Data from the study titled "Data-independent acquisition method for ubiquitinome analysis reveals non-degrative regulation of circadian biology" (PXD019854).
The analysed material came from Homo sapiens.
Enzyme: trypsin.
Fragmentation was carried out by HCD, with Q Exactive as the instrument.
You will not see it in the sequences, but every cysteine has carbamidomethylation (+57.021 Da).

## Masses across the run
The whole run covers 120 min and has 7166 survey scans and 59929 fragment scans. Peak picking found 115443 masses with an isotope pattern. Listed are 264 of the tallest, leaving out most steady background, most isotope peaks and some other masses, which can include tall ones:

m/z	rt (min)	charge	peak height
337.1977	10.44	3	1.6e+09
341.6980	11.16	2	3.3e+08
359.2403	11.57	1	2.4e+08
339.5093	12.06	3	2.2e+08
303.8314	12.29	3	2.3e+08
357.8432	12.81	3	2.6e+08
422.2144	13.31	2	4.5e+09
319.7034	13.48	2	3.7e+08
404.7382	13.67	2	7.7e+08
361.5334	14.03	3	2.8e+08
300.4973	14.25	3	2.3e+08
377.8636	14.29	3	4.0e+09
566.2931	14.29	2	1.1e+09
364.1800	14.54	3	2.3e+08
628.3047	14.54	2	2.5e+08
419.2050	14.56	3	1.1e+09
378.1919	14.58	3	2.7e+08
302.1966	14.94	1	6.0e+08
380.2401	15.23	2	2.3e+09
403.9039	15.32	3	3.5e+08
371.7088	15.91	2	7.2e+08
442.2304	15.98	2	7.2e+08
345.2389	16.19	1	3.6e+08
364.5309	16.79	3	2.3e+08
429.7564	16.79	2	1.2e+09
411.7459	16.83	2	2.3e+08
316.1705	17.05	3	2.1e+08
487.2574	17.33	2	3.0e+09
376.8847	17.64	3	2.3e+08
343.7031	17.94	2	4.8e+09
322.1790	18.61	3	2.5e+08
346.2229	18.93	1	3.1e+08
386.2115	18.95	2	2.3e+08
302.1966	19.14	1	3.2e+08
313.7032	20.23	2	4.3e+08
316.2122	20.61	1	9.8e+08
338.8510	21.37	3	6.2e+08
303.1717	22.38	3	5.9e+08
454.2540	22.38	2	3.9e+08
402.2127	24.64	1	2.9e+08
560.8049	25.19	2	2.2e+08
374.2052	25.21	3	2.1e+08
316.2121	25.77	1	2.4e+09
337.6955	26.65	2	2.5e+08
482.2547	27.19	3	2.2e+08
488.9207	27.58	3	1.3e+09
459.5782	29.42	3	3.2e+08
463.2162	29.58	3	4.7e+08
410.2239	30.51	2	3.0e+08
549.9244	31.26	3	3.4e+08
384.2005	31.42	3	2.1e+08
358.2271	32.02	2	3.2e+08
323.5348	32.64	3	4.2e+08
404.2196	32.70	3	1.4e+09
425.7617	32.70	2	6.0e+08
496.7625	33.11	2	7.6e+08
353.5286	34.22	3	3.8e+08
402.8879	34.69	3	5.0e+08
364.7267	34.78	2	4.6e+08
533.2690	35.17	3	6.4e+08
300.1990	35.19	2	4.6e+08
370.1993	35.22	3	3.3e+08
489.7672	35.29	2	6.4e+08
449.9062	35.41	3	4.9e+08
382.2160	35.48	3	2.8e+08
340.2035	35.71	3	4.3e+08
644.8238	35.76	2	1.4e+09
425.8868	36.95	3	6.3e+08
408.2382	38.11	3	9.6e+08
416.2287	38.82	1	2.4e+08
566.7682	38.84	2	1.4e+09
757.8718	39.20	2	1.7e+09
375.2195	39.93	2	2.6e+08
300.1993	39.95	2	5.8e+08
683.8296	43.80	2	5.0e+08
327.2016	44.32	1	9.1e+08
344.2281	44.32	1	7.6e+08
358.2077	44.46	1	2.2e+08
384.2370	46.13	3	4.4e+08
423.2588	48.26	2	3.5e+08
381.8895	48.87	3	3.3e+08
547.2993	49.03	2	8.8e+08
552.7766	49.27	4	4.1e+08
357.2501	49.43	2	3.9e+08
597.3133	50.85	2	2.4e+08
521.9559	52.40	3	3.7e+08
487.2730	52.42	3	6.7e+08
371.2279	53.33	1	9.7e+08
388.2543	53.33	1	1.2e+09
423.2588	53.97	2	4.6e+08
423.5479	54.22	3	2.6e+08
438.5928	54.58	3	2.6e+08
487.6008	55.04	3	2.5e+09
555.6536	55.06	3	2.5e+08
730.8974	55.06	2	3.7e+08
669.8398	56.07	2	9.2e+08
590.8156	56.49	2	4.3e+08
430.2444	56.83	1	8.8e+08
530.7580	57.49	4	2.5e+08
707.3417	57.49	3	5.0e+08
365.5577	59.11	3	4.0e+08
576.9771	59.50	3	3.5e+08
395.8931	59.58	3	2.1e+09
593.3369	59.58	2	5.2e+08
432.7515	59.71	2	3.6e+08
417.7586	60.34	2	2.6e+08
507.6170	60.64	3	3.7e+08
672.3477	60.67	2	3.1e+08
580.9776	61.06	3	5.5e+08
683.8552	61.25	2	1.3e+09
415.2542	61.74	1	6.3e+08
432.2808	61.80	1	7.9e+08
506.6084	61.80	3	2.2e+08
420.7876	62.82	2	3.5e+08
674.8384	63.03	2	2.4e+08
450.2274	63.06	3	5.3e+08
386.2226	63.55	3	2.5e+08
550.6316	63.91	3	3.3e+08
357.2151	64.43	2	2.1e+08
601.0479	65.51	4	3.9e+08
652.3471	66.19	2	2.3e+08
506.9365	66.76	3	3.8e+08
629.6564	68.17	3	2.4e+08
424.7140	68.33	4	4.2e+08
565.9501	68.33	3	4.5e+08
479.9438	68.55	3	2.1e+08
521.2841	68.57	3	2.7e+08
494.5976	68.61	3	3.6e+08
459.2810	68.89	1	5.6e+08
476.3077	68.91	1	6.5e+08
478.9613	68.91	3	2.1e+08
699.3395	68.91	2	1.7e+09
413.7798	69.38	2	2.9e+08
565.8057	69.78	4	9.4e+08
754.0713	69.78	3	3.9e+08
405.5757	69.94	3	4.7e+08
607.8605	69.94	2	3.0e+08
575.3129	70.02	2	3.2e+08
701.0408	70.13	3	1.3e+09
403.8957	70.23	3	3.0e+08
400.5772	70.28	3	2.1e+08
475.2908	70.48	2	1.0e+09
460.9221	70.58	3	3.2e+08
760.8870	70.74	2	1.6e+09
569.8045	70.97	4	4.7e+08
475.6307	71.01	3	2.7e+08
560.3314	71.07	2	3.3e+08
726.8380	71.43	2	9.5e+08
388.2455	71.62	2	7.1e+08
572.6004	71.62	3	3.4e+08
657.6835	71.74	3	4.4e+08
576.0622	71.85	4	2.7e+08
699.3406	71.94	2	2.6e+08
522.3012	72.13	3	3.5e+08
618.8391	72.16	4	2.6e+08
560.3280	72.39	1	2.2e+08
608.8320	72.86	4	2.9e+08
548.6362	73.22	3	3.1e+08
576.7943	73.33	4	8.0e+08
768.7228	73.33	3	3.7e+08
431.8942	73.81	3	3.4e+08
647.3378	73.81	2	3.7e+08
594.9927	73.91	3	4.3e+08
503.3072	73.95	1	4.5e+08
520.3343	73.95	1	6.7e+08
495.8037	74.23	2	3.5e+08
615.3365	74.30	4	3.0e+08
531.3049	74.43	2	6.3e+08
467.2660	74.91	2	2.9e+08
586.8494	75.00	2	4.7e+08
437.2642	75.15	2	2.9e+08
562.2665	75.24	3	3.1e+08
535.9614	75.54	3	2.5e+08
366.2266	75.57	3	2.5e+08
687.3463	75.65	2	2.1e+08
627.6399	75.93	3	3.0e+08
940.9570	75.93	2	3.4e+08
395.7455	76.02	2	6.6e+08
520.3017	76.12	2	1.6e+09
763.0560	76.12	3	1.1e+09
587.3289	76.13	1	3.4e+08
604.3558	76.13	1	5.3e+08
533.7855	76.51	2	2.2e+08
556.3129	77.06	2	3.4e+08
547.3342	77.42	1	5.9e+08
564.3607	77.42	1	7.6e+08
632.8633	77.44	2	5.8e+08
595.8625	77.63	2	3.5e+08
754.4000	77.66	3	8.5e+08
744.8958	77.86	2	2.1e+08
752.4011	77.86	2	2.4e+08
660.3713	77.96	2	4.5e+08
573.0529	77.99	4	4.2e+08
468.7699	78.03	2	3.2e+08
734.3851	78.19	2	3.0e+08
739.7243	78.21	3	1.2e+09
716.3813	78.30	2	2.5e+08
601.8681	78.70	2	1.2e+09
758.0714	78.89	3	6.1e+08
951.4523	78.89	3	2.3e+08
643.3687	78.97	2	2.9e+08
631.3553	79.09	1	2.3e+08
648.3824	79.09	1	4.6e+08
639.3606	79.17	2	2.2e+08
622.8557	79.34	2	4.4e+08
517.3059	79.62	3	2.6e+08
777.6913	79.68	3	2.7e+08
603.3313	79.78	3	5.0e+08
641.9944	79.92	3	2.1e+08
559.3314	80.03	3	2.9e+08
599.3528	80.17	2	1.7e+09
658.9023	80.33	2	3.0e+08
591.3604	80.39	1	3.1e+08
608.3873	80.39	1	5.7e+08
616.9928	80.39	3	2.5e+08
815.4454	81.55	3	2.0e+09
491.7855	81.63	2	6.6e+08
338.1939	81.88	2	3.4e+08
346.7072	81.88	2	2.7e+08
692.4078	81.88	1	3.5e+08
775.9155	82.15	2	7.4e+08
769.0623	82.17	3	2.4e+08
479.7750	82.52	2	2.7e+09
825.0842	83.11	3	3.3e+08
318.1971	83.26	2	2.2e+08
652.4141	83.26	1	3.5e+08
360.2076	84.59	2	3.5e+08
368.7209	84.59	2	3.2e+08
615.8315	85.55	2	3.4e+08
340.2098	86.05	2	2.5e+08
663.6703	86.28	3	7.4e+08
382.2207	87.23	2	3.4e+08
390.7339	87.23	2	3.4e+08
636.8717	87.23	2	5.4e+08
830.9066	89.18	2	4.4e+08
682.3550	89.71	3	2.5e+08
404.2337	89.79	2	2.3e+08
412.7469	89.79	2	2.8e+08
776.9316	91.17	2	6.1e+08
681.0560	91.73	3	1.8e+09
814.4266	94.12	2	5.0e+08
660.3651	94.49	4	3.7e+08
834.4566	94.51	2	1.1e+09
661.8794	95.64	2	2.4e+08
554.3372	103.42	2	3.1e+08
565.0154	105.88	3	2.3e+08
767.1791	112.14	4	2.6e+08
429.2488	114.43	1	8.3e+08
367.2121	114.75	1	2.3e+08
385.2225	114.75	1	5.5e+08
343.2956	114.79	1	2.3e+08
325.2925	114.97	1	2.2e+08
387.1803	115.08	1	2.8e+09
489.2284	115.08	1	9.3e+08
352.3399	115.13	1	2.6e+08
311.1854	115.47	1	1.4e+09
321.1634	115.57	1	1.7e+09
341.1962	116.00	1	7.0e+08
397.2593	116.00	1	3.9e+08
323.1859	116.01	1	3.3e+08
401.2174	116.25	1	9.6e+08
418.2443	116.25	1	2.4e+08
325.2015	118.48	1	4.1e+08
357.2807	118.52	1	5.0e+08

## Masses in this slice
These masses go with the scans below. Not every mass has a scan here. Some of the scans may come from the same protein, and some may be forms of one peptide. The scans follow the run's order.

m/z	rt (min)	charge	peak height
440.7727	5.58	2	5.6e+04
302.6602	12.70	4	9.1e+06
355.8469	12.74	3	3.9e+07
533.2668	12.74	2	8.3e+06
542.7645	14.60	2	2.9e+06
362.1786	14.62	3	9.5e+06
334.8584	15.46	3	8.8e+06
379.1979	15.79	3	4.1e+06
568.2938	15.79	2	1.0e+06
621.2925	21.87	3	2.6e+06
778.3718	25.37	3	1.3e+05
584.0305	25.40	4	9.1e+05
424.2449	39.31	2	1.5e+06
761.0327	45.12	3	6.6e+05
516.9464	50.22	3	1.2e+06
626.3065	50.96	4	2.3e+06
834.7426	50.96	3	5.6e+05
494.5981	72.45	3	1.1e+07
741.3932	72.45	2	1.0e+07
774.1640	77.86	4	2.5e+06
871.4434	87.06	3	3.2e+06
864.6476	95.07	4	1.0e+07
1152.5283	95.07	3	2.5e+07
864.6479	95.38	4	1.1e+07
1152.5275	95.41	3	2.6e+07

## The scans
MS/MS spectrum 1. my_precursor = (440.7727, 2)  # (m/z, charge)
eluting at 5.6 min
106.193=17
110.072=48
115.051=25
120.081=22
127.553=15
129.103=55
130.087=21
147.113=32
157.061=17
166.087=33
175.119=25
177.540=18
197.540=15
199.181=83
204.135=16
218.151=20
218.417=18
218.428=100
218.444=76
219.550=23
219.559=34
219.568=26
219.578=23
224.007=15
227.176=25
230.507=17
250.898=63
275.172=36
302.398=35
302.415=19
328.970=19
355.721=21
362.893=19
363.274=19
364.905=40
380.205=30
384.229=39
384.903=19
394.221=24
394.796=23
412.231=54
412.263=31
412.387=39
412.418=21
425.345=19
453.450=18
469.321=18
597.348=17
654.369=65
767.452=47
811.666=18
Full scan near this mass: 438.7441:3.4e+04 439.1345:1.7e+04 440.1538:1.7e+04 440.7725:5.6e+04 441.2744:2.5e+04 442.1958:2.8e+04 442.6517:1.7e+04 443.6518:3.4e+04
Proposed peptides:
- ILK(gg)HGAK (0.99)
From: Myosin regulatory light polypeptide 9 (MYL9, P24844) (or a close relative)
Peak assignments:
ion	m/z
imm(H)	110.072
y1-18	129.103
y1-17	130.087
y1	147.113
a2	199.181
y2	218.151
b2	227.176
y3	275.172
y6^2	384.229
y4-18	394.221
y4	412.231
y5	654.369
y6	767.452

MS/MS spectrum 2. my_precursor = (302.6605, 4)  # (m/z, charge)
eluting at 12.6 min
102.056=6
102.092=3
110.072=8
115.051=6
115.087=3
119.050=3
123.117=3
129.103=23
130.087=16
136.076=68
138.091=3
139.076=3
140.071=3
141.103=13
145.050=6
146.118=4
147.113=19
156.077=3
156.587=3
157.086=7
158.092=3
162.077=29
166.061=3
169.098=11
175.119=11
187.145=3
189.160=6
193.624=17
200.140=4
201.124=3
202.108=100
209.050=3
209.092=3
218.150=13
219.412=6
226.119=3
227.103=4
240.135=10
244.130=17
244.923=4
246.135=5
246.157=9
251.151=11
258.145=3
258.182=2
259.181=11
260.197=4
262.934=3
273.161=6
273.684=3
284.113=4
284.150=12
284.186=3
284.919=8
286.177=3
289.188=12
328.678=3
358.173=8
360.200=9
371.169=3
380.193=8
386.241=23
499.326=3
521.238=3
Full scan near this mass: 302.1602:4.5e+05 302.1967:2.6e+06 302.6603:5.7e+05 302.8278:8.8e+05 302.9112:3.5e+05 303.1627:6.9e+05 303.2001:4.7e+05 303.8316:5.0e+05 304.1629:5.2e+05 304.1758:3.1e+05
Proposed peptides: unidentified

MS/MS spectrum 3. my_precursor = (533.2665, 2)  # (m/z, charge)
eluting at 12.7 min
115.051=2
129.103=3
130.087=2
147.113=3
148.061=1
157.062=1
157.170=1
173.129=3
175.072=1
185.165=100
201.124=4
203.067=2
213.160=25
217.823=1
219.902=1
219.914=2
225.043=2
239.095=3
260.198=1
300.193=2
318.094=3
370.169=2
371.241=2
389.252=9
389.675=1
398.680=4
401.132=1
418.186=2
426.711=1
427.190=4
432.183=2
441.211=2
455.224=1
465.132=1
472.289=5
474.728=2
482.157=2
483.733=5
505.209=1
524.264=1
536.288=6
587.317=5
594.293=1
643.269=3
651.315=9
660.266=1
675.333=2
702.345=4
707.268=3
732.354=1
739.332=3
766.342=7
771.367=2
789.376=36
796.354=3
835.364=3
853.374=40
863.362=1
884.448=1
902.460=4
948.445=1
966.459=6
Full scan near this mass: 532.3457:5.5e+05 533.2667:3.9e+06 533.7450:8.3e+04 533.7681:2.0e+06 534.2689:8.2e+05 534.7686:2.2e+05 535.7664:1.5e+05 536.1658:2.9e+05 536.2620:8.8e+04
Proposed peptides:
- VLSDDM(ox)K(gg)K (0.99)
From: Interleukin-32 (IL32, P24001)
Peak assignments:
ion	m/z
y1-18	129.103
y1-17	130.087
y1	147.113
internal LS-28	173.129
internal SD-28	175.072
a2	185.165
internal LS	201.124
internal SD	203.067
b2	213.160
b3	300.193
internal SDD	318.094
y2-18	371.241
y2	389.252
y6-18^2	418.186
y6^2	427.190
internal SDDM(ox)	465.132
y3-64	472.289
y7-18^2	474.728
y7^2	483.733
internal DM(ox)K(gg)	505.209
precursor-18^2	524.264
y3	536.288
y4-64	587.317
y4	651.315
y5-64	702.345
y5	766.342
y6-64	789.376
y6-18	835.364
y6	853.374
y7-64	902.460
y7-18	948.445
y7	966.459

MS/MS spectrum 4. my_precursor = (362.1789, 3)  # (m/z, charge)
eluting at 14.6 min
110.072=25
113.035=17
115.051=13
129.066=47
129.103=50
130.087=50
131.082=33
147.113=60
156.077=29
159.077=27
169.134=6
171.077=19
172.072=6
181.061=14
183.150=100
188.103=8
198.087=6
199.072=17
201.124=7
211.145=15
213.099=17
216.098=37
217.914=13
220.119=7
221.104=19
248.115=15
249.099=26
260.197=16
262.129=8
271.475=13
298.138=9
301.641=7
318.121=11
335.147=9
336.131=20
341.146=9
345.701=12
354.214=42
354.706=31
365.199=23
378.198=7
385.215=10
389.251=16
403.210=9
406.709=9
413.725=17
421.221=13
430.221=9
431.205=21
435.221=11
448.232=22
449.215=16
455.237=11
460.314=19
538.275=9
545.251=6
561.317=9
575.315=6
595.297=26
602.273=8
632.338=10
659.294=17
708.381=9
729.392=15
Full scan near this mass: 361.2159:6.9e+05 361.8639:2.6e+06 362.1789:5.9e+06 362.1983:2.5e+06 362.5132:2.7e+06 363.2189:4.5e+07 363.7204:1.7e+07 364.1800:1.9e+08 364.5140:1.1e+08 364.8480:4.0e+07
Proposed peptides:
- TNPIGM(ox)K(gg)GH (0.99)
From: Ubiquitin carboxyl-terminal hydrolase 32 (USP32, Q8NFA0) (or a close relative)
Peak assignments:
ion	m/z
imm(H)	110.072
y1	156.077
a2	188.103
b2-18	198.087
b2-17	199.072
y2	213.099
b2	216.098
y4^2	301.641
y7^2	435.221
y3	455.237
y4-64	538.275
y5-64	595.297
y4	602.273
y5	659.294
y6-64	708.381

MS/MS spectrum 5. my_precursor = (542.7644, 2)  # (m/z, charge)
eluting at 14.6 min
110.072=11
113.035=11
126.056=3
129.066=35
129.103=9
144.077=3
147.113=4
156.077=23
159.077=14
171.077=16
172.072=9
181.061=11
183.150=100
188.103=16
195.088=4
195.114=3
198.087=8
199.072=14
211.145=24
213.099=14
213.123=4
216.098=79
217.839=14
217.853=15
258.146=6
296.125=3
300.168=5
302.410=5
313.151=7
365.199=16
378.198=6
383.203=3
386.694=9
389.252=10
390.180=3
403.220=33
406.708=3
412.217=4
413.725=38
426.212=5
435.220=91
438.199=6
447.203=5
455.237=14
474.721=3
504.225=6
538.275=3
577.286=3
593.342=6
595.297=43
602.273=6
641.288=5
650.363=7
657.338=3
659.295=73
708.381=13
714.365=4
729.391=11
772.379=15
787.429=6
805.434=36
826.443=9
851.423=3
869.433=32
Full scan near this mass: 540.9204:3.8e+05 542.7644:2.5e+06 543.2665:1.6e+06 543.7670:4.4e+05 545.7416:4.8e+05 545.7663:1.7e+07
Same neutral mass as scan 4, in a different charge state and at about the same time. The peaks in common include scan 4's b2, y1, y2, y3, y4, y5 and y7^2.
Proposed peptides:
- TNPIGM(ox)K(gg)GH (0.99)
From: Ubiquitin carboxyl-terminal hydrolase 32 (USP32, Q8NFA0) (or a close relative)
Peak assignments:
ion	m/z
imm(H)	110.072
y1	156.077
internal PI-28	183.150
a2	188.103
y2-18	195.088
b2-18	198.087
b2-17	199.072
internal PI	211.145
y2	213.099
b2	216.098
b3-17	296.125
internal K(gg)G	300.168
b3	313.151
y6^2	386.694
internal M(ox)K(gg)	390.180
y7-64^2	403.220
y7^2	435.220
internal GM(ox)K(gg)	447.203
y3	455.237
internal GM(ox)K(gg)G	504.225
y4-64	538.275
y5-64	595.297
y4	602.273
internal PIGM(ox)K(gg)	657.338
y5	659.295
y6-64	708.381
internal PIGM(ox)K(gg)G	714.365
y6	772.379
y7-64	805.434
y7	869.433

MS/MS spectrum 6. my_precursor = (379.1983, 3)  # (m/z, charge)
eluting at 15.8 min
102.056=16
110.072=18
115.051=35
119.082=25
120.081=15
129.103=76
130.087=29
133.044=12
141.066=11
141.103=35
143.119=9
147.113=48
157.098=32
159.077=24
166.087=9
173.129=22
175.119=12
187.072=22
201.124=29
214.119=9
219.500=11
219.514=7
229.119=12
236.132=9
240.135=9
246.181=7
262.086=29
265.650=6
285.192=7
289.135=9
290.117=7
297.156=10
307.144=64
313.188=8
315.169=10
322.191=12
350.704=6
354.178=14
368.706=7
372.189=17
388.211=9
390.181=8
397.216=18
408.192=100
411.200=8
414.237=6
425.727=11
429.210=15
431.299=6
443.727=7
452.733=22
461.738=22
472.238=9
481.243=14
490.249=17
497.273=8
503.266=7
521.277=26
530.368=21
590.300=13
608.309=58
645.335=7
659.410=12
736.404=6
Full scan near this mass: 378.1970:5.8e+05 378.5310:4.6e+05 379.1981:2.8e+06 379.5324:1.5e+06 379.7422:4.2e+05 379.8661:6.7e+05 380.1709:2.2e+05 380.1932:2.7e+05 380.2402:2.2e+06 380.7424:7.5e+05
Proposed peptides:
- VGEK(gg)SLTCK (0.99)
From: Interleukin-7 receptor subunit alpha (IL7R, P16871)
Peak assignments:
ion	m/z
imm(E)	102.056
a2	129.103
y1-17	130.087
imm(C(cam))	133.044
y1	147.113
b2	157.098
internal GE-28	159.077
internal SL-28	173.129
internal GE	187.072
internal SL	201.124
internal TC	262.086
y2-18	289.135
y2-17	290.117
y2	307.144
internal EK(gg)-18	354.178
internal EK(gg)	372.189
y3-18	390.181
y3	408.192
internal GEK(gg)-18	411.200
y6^2	425.727
internal GEK(gg)	429.210
y7-18^2	481.243
y7^2	490.249
y4-18	503.266
y4	521.277
y5-18	590.300
y5	608.309

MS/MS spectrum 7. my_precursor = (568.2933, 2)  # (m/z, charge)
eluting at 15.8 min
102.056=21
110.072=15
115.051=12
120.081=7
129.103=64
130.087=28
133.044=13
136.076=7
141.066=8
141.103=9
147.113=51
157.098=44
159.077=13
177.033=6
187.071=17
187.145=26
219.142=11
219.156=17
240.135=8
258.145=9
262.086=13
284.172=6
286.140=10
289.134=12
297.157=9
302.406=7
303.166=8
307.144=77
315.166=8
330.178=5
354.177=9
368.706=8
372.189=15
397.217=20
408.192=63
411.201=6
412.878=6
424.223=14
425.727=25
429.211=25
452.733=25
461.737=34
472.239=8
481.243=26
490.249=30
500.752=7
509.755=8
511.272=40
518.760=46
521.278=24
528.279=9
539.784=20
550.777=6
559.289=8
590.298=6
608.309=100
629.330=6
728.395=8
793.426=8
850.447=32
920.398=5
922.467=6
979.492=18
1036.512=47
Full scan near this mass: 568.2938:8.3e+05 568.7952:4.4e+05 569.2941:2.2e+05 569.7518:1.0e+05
The same neutral mass as scan 6, in a different charge state and at about the same time. The peaks in common include that scan's b2, y1, y2, y3, y4, y5, y6^2 and y7^2.
Proposed peptides:
- VGEK(gg)SLTCK (0.99)
From: Interleukin-7 receptor subunit alpha (IL7R, P16871)
Peak assignments:
ion	m/z
imm(E)	102.056
a2	129.103
y1-17	130.087
imm(C(cam))	133.044
y1	147.113
b2	157.098
internal GE-28	159.077
internal GE	187.071
a3	258.145
internal TC	262.086
b3	286.140
y2-18	289.134
y2	307.144
internal K(gg)S	330.178
internal EK(gg)-18	354.177
internal EK(gg)	372.189
y3	408.192
internal GEK(gg)-18	411.201
y6^2	425.727
internal GEK(gg)	429.211
y7-18^2	481.243
y7^2	490.249
y8-18^2	509.755
y8^2	518.760
y4	521.278
b4	528.279
precursor-18^2	559.289
y5-18	590.298
y5	608.309
b6	728.395
y6	850.447
y7	979.492
y8	1036.512

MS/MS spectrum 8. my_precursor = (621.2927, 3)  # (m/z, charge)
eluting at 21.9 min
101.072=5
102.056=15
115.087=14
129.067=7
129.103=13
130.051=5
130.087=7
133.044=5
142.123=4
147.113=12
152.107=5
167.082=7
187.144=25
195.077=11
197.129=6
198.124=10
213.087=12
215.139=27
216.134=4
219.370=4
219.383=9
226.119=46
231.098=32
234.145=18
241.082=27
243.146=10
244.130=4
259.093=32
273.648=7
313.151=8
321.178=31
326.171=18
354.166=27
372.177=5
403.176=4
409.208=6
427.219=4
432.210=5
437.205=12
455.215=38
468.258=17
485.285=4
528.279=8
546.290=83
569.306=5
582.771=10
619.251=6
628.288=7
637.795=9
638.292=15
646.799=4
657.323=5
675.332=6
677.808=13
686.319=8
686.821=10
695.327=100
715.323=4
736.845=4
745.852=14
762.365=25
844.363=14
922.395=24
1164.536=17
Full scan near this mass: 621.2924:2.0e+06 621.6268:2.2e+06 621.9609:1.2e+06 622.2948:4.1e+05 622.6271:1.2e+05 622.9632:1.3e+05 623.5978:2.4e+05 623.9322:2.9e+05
Proposed peptides:
- EELTPQK(gg)CSEPQSSK (0.99)
From: Interleukin-32 (IL32, P24001)
Peak assignments:
ion	m/z
imm(Q)	101.072
a1	102.056
y1-18	129.103
y1-17	130.087
imm(C(cam))	133.044
y1	147.113
internal LT-28	187.144
internal LT-18	197.129
internal PQ-28	198.124
internal LT	215.139
y2-18	216.134
internal PQ	226.119
a2	231.098
y2	234.145
b2-18	241.082
b2	259.093
y5^2	273.648
internal PQS	313.151
y3	321.178
b3-18	354.166
b3	372.177
internal K(gg)C	403.176
y4-17	432.210
b4-18	455.215
internal PQK(gg)	468.258
y5-18	528.279
y5	546.290
internal TPQK(gg)	569.306
y9^2	582.771
internal K(gg)CSE	619.251
internal PQK(gg)C	628.288
y10-18^2	637.795
y10-17^2	638.292
y10^2	646.799
y6-18	657.323
y6	675.332
y11-18^2	686.319
y11-18^2 13C	686.821
y11^2	695.327
internal PQK(gg)CS	715.323
y12-18^2	736.845
y12^2	745.852
y7	762.365
internal PQK(gg)CSE	844.363
y8	922.395
y9	1164.536

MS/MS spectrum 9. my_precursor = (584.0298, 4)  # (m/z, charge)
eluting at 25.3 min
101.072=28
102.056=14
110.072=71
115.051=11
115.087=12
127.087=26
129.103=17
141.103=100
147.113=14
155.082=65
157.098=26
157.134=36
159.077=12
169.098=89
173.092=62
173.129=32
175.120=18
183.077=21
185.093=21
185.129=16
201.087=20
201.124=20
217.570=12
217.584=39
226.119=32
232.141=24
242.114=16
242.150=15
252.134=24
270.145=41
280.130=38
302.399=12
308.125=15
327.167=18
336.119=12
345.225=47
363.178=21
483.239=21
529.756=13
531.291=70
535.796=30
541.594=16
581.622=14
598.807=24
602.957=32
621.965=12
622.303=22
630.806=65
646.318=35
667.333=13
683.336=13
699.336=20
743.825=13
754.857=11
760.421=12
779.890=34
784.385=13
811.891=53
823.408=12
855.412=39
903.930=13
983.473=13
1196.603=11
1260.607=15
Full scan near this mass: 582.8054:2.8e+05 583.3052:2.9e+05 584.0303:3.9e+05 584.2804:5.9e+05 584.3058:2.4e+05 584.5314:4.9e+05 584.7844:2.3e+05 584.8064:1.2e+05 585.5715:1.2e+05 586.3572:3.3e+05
Proposed peptides:
- EAPATGPSPQHPQK(gg)M(ox)DGELGR (0.99)
From: Sharpin (SHARPIN, Q9H0F6)
Peak assignments:
ion	m/z
imm(Q)	101.072
a1	102.056
imm(H)	110.072
internal GP-28	127.087
internal AP-28	141.103
internal GP	155.082
internal PS-28	157.098
internal TG	159.077
internal AP	169.098
a2	173.092
y1	175.120
b2-18	183.077
internal PS	185.093
b2	201.087
internal PQ	226.119
y2	232.141
internal GPS	242.114
a3	270.145
b3-18	280.130
internal PATG	327.167
y3	345.225
internal PQH	363.178
y5	531.291
y13^3	541.594
y10-64^2	598.807
y15^3	602.957
y16^3	621.965
y16^3 13C	622.303
y10^2	630.806
y6	646.318
y11-64^2	667.333
y11^2	699.336
y12-17^2	754.857
y13-64^2	779.890
y13^2	811.891
y14-64^2	823.408
y14^2	855.412
y15^2	903.930
y10-64	1196.603
y10	1260.607

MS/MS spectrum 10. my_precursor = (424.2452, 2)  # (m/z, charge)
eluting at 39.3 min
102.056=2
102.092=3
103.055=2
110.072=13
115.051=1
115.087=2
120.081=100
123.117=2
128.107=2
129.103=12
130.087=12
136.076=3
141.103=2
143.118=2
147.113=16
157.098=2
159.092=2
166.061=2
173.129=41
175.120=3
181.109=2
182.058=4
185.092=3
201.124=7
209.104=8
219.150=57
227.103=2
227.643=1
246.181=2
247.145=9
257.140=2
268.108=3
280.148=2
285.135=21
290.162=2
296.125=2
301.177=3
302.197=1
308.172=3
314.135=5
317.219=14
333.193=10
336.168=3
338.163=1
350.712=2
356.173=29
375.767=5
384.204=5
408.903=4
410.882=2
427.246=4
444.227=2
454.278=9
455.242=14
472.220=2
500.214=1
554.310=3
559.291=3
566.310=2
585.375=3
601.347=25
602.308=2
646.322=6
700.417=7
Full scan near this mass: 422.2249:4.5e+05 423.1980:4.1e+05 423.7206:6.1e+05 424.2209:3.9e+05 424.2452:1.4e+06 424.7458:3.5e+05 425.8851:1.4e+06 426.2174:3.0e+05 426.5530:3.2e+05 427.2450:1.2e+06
Proposed peptides:
- FVFHAVK (0.99)
From: Guanine nucleotide-binding protein subunit alpha-12 (GNA12, Q03113)
Peak assignments:
ion	m/z
imm(H)	110.072
imm(F)	120.081
y1-18	129.103
y1-17	130.087
y1	147.113
internal HA-28	181.109
internal HA	209.104
a2	219.150
y4^2	227.643
y2	246.181
b2	247.145
internal FH-28	257.140
internal FH	285.135
y5^2	301.177
internal HAV	308.172
y3	317.219
y6^2	350.712
internal FHA	356.173
internal VFH	384.204
y4	454.278
internal VFHA	455.242
y5	601.347
b5	602.308
y6	700.417

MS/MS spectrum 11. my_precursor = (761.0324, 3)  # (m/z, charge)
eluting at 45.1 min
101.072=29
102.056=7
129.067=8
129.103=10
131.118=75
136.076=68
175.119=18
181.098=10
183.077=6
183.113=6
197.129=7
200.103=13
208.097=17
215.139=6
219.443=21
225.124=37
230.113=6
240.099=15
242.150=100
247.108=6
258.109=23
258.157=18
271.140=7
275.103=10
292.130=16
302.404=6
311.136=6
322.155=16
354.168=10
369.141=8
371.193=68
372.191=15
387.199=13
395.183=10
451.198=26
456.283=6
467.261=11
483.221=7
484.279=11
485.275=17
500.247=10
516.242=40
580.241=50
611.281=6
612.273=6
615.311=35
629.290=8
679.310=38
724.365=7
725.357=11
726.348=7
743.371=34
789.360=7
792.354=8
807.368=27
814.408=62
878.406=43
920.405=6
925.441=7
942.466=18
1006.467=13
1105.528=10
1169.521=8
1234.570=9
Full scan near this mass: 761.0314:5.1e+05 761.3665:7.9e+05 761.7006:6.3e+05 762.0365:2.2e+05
Proposed peptides:
- LQEIK(gg)EQEYQAQVEEM(ox)R (0.99)
From: Citron Rho-interacting kinase (CIT, O14578)
Peak assignments:
ion	m/z
imm(Q)	101.072
imm(E)	102.056
imm(Y)	136.076
y1	175.119
internal QA	200.103
b2-17	225.124
internal QE-28	230.113
internal QE-18	240.099
b2	242.150
internal QE	258.109
y2-64	258.157
internal YQ	292.130
y2	322.155
b3-17	354.168
b3	371.193
internal K(gg)E	372.191
y3-64	387.199
y6-18^2	395.183
y3	451.198
a4	456.283
internal EIK(gg)-18	467.261
b4	484.279
internal EIK(gg)	485.275
internal K(gg)EQ	500.247
y4-64	516.242
y4	580.241
y5-64	615.311
internal K(gg)EQE	629.290
y5	679.310
y6-64	743.371
y6-18	789.360
y6	807.368
y7-64	814.408
y7	878.406
y8-64	942.466
y8	1006.467
y9-64	1105.528
y9	1169.521
y10-64	1234.570

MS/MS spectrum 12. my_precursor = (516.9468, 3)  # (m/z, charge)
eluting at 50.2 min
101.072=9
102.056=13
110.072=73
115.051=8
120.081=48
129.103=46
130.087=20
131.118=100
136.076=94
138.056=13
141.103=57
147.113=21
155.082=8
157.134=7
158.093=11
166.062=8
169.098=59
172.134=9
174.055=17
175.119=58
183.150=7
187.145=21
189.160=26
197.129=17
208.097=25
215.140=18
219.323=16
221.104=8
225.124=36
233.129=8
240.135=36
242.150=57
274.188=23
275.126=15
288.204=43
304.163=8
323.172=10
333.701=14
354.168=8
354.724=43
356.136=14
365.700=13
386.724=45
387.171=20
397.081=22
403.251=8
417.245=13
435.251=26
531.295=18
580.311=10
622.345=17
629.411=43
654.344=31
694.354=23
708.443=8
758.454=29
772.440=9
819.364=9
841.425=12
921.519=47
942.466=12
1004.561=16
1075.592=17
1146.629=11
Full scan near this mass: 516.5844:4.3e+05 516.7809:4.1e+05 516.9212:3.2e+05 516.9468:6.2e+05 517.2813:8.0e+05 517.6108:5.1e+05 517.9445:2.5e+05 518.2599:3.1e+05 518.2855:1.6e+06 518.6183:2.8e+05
Proposed peptides:
- LQPAAM(ox)YEIK(gg)VR (0.99)
From: Interleukin-7 receptor subunit alpha (IL7R, P16871)
Peak assignments:
ion	m/z
imm(Q)	101.072
imm(E)	102.056
imm(Y)	136.076
y1-17	158.093
y1	175.119
b2-17	225.124
internal PAA	240.135
b2	242.150
y2	274.188
internal PAAM(ox)	387.171
y10-64^2	622.345
y4	629.411
y10^2	654.344
y5	758.454
y6	921.519
y7-64	1004.561
y8-64	1075.592
y9-64	1146.629

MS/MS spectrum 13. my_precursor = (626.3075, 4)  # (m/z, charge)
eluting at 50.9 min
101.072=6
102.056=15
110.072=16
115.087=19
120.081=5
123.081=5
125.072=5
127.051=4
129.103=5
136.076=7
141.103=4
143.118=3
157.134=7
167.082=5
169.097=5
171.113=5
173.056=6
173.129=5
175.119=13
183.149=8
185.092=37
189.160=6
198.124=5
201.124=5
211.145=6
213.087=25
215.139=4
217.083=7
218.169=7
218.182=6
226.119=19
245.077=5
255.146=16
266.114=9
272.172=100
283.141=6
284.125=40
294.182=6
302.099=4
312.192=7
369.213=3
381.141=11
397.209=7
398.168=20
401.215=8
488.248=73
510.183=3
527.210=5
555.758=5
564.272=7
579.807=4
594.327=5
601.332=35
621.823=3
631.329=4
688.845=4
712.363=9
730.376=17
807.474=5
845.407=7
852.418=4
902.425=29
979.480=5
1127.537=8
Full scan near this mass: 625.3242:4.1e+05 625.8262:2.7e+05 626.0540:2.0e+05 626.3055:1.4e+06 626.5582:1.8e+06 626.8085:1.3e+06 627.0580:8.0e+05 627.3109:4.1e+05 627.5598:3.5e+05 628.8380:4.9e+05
Proposed peptides:
- DPALCQHK(gg)PLTPQGDELSEPR (0.99)
From: Ubiquitin carboxyl-terminal hydrolase 32 (USP32, Q8NFA0)
Peak assignments:
ion	m/z
imm(Q)	101.072
imm(E)	102.056
imm(H)	110.072
internal PA-28	141.103
internal PA	169.097
internal GD	173.056
internal LS-28	173.129
y1	175.119
internal PL-28	183.149
a2	185.092
internal PQ-28	198.124
internal LS	201.124
internal PL	211.145
b2	213.087
internal LT	215.139
internal SE	217.083
internal PQ	226.119
internal DE	245.077
y2-17	255.146
b3-18	266.114
y2	272.172
internal PQG	283.141
b3	284.125
internal PLT-18	294.182
internal GDE	302.099
internal PLT	312.192
a4	369.213
b4	397.209
internal PQGD	398.168
y3	401.215
y4	488.248
internal PQGDE	527.210
y10-17^2	555.758
y10^2	564.272
internal PLTPQG	594.327
y5	601.332
y6-18	712.363
y6	730.376
y7	845.407
y8	902.425
y10	1127.537

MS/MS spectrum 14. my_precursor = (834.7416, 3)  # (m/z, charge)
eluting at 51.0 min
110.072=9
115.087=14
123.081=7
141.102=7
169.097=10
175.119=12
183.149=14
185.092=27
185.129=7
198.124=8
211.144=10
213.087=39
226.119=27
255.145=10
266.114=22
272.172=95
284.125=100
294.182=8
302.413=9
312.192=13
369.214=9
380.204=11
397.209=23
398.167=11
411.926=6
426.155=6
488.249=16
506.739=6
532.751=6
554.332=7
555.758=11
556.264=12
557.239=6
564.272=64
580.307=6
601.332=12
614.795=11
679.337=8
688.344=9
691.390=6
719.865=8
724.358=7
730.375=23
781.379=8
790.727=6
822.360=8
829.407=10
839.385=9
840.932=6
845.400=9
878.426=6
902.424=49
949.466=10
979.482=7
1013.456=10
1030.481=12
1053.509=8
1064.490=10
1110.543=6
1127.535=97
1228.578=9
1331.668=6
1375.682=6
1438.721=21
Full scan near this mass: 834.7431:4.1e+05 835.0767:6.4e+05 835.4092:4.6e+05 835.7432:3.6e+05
The same neutral mass as scan 13, at another charge and at about the same time. The peaks in common include scan 13's y2, y4, y5, y6, y7, y8, y10 and y10^2.
Proposed peptides:
- DPALCQHK(gg)PLTPQGDELSEPR (0.99)
From: Ubiquitin carboxyl-terminal hydrolase 32 (USP32, Q8NFA0)
Peak assignments:
ion	m/z
imm(H)	110.072
internal PA-28	141.102
internal PA	169.097
y1	175.119
internal PL-28	183.149
a2	185.092
internal AL	185.129
internal PQ-28	198.124
internal PL	211.144
b2	213.087
internal PQ	226.119
y2-17	255.145
b3-18	266.114
y2	272.172
b3	284.125
internal PLT-18	294.182
internal PLT	312.192
a4	369.214
internal HK(gg)	380.204
b4	397.209
internal PQGD	398.167
internal CQH	426.155
y4	488.249
y9-18^2	506.739
b8^2	532.751
internal K(gg)PLT	554.332
y10-17^2	555.758
y10-17^2 13C	556.264
b5	557.239
y10^2	564.272
y5	601.332
y11^2	614.795
b11-18^2	679.337
b11^2	688.344
y13^2	719.865
y6	730.375
b7	822.360
b14^2	829.407
y14^2	840.932
y7	845.400
y8	902.424
y9-17	1013.456
y9	1030.481
y17^2	1053.509
b8	1064.490
y10	1127.535
y11	1228.578
b11	1375.682
y13	1438.721

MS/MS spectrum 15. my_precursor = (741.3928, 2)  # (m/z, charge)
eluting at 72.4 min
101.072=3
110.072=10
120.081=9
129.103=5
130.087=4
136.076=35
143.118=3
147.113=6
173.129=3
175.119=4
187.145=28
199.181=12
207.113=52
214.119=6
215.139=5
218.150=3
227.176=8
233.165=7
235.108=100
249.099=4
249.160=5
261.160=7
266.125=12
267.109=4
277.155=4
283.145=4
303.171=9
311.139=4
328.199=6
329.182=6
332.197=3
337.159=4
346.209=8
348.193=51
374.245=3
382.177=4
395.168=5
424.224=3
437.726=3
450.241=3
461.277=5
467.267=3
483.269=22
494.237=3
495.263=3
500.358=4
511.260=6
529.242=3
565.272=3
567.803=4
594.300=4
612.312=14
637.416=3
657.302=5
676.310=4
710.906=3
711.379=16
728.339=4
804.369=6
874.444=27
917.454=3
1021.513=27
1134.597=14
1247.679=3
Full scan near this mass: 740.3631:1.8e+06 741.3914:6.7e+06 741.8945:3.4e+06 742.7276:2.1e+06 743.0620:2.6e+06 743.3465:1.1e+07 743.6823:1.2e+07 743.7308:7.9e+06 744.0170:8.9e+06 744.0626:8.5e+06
Proposed peptides:
- AYILFYVEHQAK (0.99)
From: Ubiquitin carboxyl-terminal hydrolase 3 (USP3, Q9Y6I4)
Peak assignments:
ion	m/z
imm(Q)	101.072
imm(H)	110.072
imm(F)	120.081
y1-18	129.103
y1-17	130.087
imm(Y)	136.076
y1	147.113
internal IL-28	199.181
a2	207.113
y2	218.150
internal IL	227.176
internal LF-28	233.165
b2	235.108
internal EH-18	249.099
internal YI-28	249.160
internal LF	261.160
internal HQ	266.125
internal EH	267.109
internal YI	277.155
internal FY-28	283.145
internal FY	311.139
y3-18	328.199
y3-17	329.182
y3	346.209
b3	348.193
internal ILF	374.245
internal EHQ	395.168
internal LFY	424.224
y7^2	437.726
b4	461.277
y4	483.269
internal VEHQ	494.237
y8^2	511.260
internal YVEH	529.242
y9^2	567.803
y5-18	594.300
y5	612.312
y6	711.379
y7	874.444
y8	1021.513
y9	1134.597
y10	1247.679

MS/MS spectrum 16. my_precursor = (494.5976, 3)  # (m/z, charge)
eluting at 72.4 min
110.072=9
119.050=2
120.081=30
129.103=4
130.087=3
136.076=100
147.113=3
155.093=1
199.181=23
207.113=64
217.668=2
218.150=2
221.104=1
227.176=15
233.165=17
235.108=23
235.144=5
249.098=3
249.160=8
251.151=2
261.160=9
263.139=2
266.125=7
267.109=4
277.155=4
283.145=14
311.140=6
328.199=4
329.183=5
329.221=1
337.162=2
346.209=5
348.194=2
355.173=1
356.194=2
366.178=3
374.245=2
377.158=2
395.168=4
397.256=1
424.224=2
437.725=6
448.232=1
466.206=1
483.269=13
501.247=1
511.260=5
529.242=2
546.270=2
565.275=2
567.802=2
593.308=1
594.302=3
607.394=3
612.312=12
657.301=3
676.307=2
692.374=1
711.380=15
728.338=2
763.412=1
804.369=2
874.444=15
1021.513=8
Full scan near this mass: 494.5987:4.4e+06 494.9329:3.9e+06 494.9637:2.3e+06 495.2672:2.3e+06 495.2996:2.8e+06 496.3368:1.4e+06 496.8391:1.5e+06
The same neutral mass as scan 15, at another charge and at about the same time. Recurring here: scan 15's y4, y5, y6, y7, y7^2, y8, y8^2 and y9^2.
Proposed peptides:
- AYILFYVEHQAK (0.99)
From: Ubiquitin carboxyl-terminal hydrolase 3 (USP3, Q9Y6I4)
Peak assignments:
ion	m/z
imm(H)	110.072
imm(F)	120.081
y1-18	129.103
y1-17	130.087
imm(Y)	136.076
y1	147.113
internal IL-28	199.181
a2	207.113
y2	218.150
internal IL	227.176
internal LF-28	233.165
b2	235.108
internal YV-28	235.144
internal EH-18	249.098
internal YI-28	249.160
internal LF	261.160
internal YV	263.139
internal HQ	266.125
internal EH	267.109
internal YI	277.155
internal FY-28	283.145
internal FY	311.140
y3-18	328.199
y3-17	329.183
internal HQA	337.162
y3	346.209
b3	348.194
y6^2	356.194
internal VEH	366.178
internal ILF	374.245
internal EHQ-18	377.158
internal EHQ	395.168
internal LFY	424.224
y7^2	437.725
internal EHQA	466.206
y4	483.269
y8^2	511.260
internal YVEH	529.242
y9^2	567.802
y5-18	594.302
y5	612.312
y6	711.380
y7	874.444
y8	1021.513
Probably mixed in: VHQLDVAIPLHLK (3+), giving y3 397.256, b5 593.308, y5 607.394, b6 692.374, b7 763.412

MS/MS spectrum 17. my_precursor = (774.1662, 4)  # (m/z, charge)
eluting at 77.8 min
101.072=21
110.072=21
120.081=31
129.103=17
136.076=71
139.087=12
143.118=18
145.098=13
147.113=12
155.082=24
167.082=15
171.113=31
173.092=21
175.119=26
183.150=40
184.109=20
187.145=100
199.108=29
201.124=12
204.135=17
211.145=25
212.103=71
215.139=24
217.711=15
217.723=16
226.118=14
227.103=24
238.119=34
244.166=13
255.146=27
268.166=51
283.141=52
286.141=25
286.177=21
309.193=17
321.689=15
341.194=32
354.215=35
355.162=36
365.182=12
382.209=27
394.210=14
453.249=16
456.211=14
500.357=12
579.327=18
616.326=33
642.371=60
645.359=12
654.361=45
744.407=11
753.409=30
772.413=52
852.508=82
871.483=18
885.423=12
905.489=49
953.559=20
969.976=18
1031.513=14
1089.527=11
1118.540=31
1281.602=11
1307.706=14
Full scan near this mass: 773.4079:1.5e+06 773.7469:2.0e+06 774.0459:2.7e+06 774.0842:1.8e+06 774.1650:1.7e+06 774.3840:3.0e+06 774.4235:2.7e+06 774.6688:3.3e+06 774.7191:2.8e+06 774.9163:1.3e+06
Proposed peptides:
- ATLLQGGPHDLDSGLLPTPEQTPLPQK(gg)R (0.90)
From: Semaphorin-6B (SEMA6B, Q9H3T3)
Peak assignments:
ion	m/z
imm(Q)	101.072
imm(H)	110.072
a2	145.098
b2-18	155.082
b2	173.092
y1	175.119
internal GGP	212.103
b3-18	268.166
b3	286.177
y4^2	321.689
internal PEQ	355.162
internal TPEQ	456.211
y4	642.371
y10-18^2	645.359
y10^2	654.361
y12-18^2	744.407
y12^2	753.409
y6	852.508
y7	953.559
y10	1307.706

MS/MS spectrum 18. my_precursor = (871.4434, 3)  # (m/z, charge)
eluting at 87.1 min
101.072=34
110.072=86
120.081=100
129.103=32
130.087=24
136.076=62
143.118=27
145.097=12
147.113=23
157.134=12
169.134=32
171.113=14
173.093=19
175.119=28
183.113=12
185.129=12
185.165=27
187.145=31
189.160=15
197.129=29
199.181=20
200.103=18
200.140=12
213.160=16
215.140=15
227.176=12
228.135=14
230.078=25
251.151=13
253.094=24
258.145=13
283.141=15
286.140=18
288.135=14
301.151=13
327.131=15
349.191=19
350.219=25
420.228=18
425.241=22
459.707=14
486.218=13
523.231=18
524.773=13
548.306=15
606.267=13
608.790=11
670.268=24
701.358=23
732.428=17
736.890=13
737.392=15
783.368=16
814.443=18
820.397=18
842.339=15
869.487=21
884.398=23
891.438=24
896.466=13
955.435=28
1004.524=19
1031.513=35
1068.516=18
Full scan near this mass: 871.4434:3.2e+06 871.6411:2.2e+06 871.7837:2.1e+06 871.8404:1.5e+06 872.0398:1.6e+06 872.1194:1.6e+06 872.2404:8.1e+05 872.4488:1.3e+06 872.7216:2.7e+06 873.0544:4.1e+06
Proposed peptides:
- LAK(gg)TQGNVFATDAILATLM(ox)SCTR (0.90)
From: Eukaryotic translation initiation factor 3 subunit D (EIF3D, O15371)
Peak assignments:
ion	m/z
imm(Q)	101.072
imm(F)	120.081
a2	157.134
y1	175.119
b2	185.129
y4	523.231
y5-64	606.267
y5	670.268
y7-64	820.397
y7	884.398
y8-64	891.438
y8	955.435
y9-64	1004.524
y9	1068.516
Probably mixed in: VIHDNFGIVEGLM(ox)TTVHAITATQK (3+), giving y1 147.113, b2 213.160, b3 350.219, y5 548.306, y7 732.428, y8 869.487, b8 896.466

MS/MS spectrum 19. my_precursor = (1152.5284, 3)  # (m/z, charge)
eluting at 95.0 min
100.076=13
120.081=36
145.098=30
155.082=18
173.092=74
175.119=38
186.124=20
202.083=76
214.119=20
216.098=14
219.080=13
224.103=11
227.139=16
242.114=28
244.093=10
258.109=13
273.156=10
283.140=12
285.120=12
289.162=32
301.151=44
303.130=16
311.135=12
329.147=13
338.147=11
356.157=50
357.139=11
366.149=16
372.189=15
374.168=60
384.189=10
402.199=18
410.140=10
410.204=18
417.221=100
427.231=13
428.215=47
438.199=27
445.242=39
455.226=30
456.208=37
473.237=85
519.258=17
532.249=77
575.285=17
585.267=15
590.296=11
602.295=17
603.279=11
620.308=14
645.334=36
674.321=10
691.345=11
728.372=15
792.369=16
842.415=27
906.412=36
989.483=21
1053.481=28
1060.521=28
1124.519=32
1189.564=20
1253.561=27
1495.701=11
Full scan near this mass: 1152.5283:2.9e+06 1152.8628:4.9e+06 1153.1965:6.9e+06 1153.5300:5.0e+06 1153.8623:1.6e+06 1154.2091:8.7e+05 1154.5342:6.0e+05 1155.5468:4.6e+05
Proposed peptides:
- ATSNVFAM(ox)FDQSQIQEFK(gg)EAFNM(ox)IDQNR (0.99)
From: Myosin regulatory light polypeptide 9 (MYL9, P24844) (or a close relative)
Peak assignments:
ion	m/z
imm(F)	120.081
a2	145.098
b2-18	155.082
b2	173.092
y1	175.119
internal NV-28	186.124
internal SN	202.083
internal NV	214.119
internal QS	216.098
internal AM(ox)	219.080
b3-18	242.114
internal DQ	244.093
internal QE	258.109
internal SNV-18	283.140
internal TSN-18	285.120
y2	289.162
internal SNV	301.151
internal TSN	303.130
b4-18	356.157
b4-17	357.139
internal FAM(ox)	366.149
internal K(gg)E	372.189
b4	374.168
internal TSNV	402.199
internal M(ox)FD	410.140
y3	417.221
a5	445.242
b5-18	455.226
b5-17	456.208
b5	473.237
internal EFK(gg)	519.258
y4	532.249
internal FK(gg)EA	590.296
b6-18	602.295
b6-17	603.279
b6	620.308
y5	645.334
b7-17	674.321
b7	691.345
y6-64	728.372
y6	792.369
y7-64	842.415
y7	906.412
y8-64	989.483
y8	1053.481
y9-64	1060.521
y9	1124.519
y10-64	1189.564
y10	1253.561
y11	1495.701

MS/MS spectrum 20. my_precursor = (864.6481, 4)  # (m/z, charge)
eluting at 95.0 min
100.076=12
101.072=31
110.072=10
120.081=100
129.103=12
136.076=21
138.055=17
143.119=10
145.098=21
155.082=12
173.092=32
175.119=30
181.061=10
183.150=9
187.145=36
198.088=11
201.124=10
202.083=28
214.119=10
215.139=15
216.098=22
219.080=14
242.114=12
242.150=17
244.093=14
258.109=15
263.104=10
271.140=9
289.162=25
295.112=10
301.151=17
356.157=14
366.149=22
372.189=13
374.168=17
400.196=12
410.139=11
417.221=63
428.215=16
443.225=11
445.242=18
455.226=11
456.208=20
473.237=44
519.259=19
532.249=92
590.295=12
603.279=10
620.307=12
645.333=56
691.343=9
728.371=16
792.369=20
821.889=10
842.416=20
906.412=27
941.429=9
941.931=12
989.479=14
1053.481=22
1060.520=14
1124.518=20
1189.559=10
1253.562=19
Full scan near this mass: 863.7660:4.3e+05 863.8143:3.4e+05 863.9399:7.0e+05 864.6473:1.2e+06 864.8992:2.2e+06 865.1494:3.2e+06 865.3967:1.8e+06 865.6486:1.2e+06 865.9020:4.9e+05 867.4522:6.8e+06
The same neutral mass as scan 19, at another charge and at about the same time. Shared peaks include that scan's y3, y4, y5, y6, y7, y8, y9 and y10.
Proposed peptides:
- ATSNVFAM(ox)FDQSQIQEFK(gg)EAFNM(ox)IDQNR (0.99)
From: Myosin regulatory light polypeptide 9 (MYL9, P24844) (or a close relative)
Peak assignments:
ion	m/z
imm(Q)	101.072
imm(F)	120.081
a2	145.098
b2-18	155.082
b2	173.092
y1	175.119
internal QS-18	198.088
internal SN	202.083
internal NV	214.119
internal QS	216.098
internal AM(ox)	219.080
b3-18	242.114
internal QI	242.150
internal DQ	244.093
internal QE	258.109
internal FD	263.104
y2	289.162
internal M(ox)F	295.112
internal SNV	301.151
b4-18	356.157
internal FAM(ox)	366.149
internal K(gg)E	372.189
b4	374.168
y3-17	400.196
internal M(ox)FD	410.139
y3	417.221
internal K(gg)EA	443.225
a5	445.242
b5-18	455.226
b5-17	456.208
b5	473.237
internal EFK(gg)	519.259
y4	532.249
internal FK(gg)EA	590.295
b6-17	603.279
b6	620.307
y5	645.333
b7	691.343
y6-64	728.371
y6	792.369
y12^2	821.889
y7-64	842.416
y7	906.412
y14-18^2	941.429
y14-17^2	941.931
y8-64	989.479
y8	1053.481
y9-64	1060.520
y9	1124.518
y10-64	1189.559
y10	1253.562

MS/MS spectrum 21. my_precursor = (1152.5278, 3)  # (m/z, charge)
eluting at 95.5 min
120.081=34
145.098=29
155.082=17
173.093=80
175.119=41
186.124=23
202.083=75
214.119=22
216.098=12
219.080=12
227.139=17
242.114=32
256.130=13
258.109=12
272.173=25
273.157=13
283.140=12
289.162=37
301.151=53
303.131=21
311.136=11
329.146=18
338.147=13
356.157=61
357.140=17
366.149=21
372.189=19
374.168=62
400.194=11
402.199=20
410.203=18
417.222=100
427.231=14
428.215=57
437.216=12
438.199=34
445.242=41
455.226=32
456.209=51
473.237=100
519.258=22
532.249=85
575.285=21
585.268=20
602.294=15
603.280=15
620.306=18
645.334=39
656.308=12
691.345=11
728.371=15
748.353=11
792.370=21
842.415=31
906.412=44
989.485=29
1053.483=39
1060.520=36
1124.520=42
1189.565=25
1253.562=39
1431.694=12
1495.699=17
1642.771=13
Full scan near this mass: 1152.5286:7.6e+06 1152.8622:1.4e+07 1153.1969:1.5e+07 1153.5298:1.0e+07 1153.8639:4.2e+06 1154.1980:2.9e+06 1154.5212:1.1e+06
Same neutral mass as scan 20, in a different charge state. Shared peaks include scan 20's y3, y4, y5, y6, y7, y8, y9 and y10.
Proposed peptides:
- ATSNVFAM(ox)FDQSQIQEFK(gg)EAFNM(ox)IDQNR (0.99)
From: Myosin regulatory light polypeptide 9 (MYL9, P24844) (or a close relative)
Peak assignments:
ion	m/z
imm(F)	120.081
a2	145.098
b2-18	155.082
b2	173.093
y1	175.119
internal NV-28	186.124
internal SN	202.083
internal NV	214.119
internal QS	216.098
internal AM(ox)	219.080
b3-18	242.114
internal QE	258.109
internal SNV-18	283.140
y2	289.162
internal SNV	301.151
internal TSN	303.131
b4-18	356.157
b4-17	357.140
internal FAM(ox)	366.149
internal K(gg)E	372.189
b4	374.168
y3-17	400.194
internal TSNV	402.199
y3	417.222
a5	445.242
b5-18	455.226
b5-17	456.209
b5	473.237
internal EFK(gg)	519.258
y4	532.249
b6-18	602.294
b6-17	603.280
b6	620.306
y5	645.334
b7	691.345
y6-64	728.371
y11^2	748.353
y6	792.370
y7-64	842.415
y7	906.412
y8-64	989.485
y8	1053.483
y9-64	1060.520
y9	1124.520
y10-64	1189.565
y10	1253.562
y11-64	1431.694
y11	1495.699
y12	1642.771

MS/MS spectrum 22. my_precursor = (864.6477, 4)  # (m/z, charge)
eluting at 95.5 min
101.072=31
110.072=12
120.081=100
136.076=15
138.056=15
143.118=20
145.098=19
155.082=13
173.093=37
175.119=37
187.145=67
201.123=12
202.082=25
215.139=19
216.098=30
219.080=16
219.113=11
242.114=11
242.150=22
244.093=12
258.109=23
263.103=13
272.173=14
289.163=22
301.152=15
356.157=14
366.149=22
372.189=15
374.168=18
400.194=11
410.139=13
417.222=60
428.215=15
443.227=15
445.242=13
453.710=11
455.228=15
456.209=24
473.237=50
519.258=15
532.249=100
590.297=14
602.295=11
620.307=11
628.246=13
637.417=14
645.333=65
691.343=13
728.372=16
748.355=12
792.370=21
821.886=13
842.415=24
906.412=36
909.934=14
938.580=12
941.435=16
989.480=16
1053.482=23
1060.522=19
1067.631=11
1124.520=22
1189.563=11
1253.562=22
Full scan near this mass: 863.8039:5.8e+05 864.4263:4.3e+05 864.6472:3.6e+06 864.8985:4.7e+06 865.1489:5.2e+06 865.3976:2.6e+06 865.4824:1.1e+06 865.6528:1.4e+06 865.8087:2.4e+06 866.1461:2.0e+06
The same neutral mass as scan 21, in a different charge state and at about the same time. Recurring here: that scan's y4, y5, y6, y7, y8, y9, y10 and y11^2.
Proposed peptides:
- ATSNVFAM(ox)FDQSQIQEFK(gg)EAFNM(ox)IDQNR (0.99)
From: Myosin regulatory light polypeptide 9 (MYL9, P24844) (or a close relative)
Peak assignments:
ion	m/z
imm(Q)	101.072
imm(F)	120.081
a2	145.098
b2-18	155.082
b2	173.093
y1	175.119
internal SN	202.082
internal QS	216.098
internal AM(ox)	219.080
internal FA	219.113
b3-18	242.114
internal QI	242.150
internal DQ	244.093
internal QE	258.109
internal FD	263.103
y2	289.163
internal SNV	301.152
b4-18	356.157
internal FAM(ox)	366.149
internal K(gg)E	372.189
b4	374.168
y3-17	400.194
internal M(ox)FD	410.139
y3	417.222
internal K(gg)EA	443.227
a5	445.242
y7^2	453.710
b5-18	455.228
b5-17	456.209
b5	473.237
internal EFK(gg)	519.258
y4	532.249
internal FK(gg)EA	590.297
b6-18	602.295
b6	620.307
y5	645.333
b7	691.343
y6-64	728.372
y11^2	748.355
y6	792.370
y12^2	821.886
y7-64	842.415
y7	906.412
y14-18^2	941.435
y8-64	989.480
y8	1053.482
y9-64	1060.522
y9	1124.520
y10-64	1189.563
y10	1253.562

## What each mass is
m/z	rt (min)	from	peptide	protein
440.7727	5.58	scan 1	ILK(gg)HGAK	MYL9 (or a close relative)
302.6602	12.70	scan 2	not assigned	-
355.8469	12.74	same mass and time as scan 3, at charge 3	VLSDDM(ox)K(gg)K	IL32
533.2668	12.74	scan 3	VLSDDM(ox)K(gg)K	IL32
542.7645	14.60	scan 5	TNPIGM(ox)K(gg)GH	USP32 (or a close relative)
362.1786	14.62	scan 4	TNPIGM(ox)K(gg)GH	USP32 (or a close relative)
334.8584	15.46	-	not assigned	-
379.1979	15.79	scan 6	VGEK(gg)SLTCK	IL7R
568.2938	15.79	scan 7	VGEK(gg)SLTCK	IL7R
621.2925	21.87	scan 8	EELTPQK(gg)CSEPQSSK	IL32
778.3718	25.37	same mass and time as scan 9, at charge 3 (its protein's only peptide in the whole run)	EAPATGPSPQHPQK(gg)M(ox)DGELGR	SHARPIN (rests on one peptide)
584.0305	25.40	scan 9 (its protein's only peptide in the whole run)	EAPATGPSPQHPQK(gg)M(ox)DGELGR	SHARPIN (rests on one peptide)
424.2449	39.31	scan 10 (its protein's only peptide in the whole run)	FVFHAVK	GNA12 (rests on one peptide)
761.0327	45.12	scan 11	LQEIK(gg)EQEYQAQVEEM(ox)R	CIT
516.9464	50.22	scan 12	LQPAAM(ox)YEIK(gg)VR	IL7R
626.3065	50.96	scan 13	DPALCQHK(gg)PLTPQGDELSEPR	USP32
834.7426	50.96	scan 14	DPALCQHK(gg)PLTPQGDELSEPR	USP32
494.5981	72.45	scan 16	AYILFYVEHQAK	USP3
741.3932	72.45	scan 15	AYILFYVEHQAK	USP3
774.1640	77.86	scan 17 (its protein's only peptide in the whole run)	ATLLQGGPHDLDSGLLPTPEQTPLPQK(gg)R	SEMA6B (rests on one peptide)
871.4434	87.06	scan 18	LAK(gg)TQGNVFATDAILATLM(ox)SCTR	EIF3D
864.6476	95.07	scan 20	ATSNVFAM(ox)FDQSQIQEFK(gg)EAFNM(ox)IDQNR	MYL9 (or a close relative)
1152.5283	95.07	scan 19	ATSNVFAM(ox)FDQSQIQEFK(gg)EAFNM(ox)IDQNR	MYL9 (or a close relative)
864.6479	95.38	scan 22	ATSNVFAM(ox)FDQSQIQEFK(gg)EAFNM(ox)IDQNR	MYL9 (or a close relative)
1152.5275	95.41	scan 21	ATSNVFAM(ox)FDQSQIQEFK(gg)EAFNM(ox)IDQNR	MYL9 (or a close relative)

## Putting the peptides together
- Scans 1, 19, 20, 21 and 22: 2 peptides of Myosin regulatory light polypeptide 9 (MYL9, P24844). These scans cover residues 18-45 and 162-168 of its 172 residues. Each could also come from a close relative.
- Scans 3 and 8: 2 peptides of Interleukin-32 (IL32, P24001). These scans cover residues 6-13 and 220-234 of its 234 residues.
- Scans 4, 5, 13 and 14: 2 peptides of Ubiquitin carboxyl-terminal hydrolase 32 (USP32, Q8NFA0). These scans cover residues 774-782 and 1316-1336 of its 1604 residues. 1 of the peptides could also come from a close relative.
- Scans 6, 7 and 12: 2 peptides of Interleukin-7 receptor subunit alpha (IL7R, P16871). These scans cover residues 111-119 and 195-206 of its 459 residues.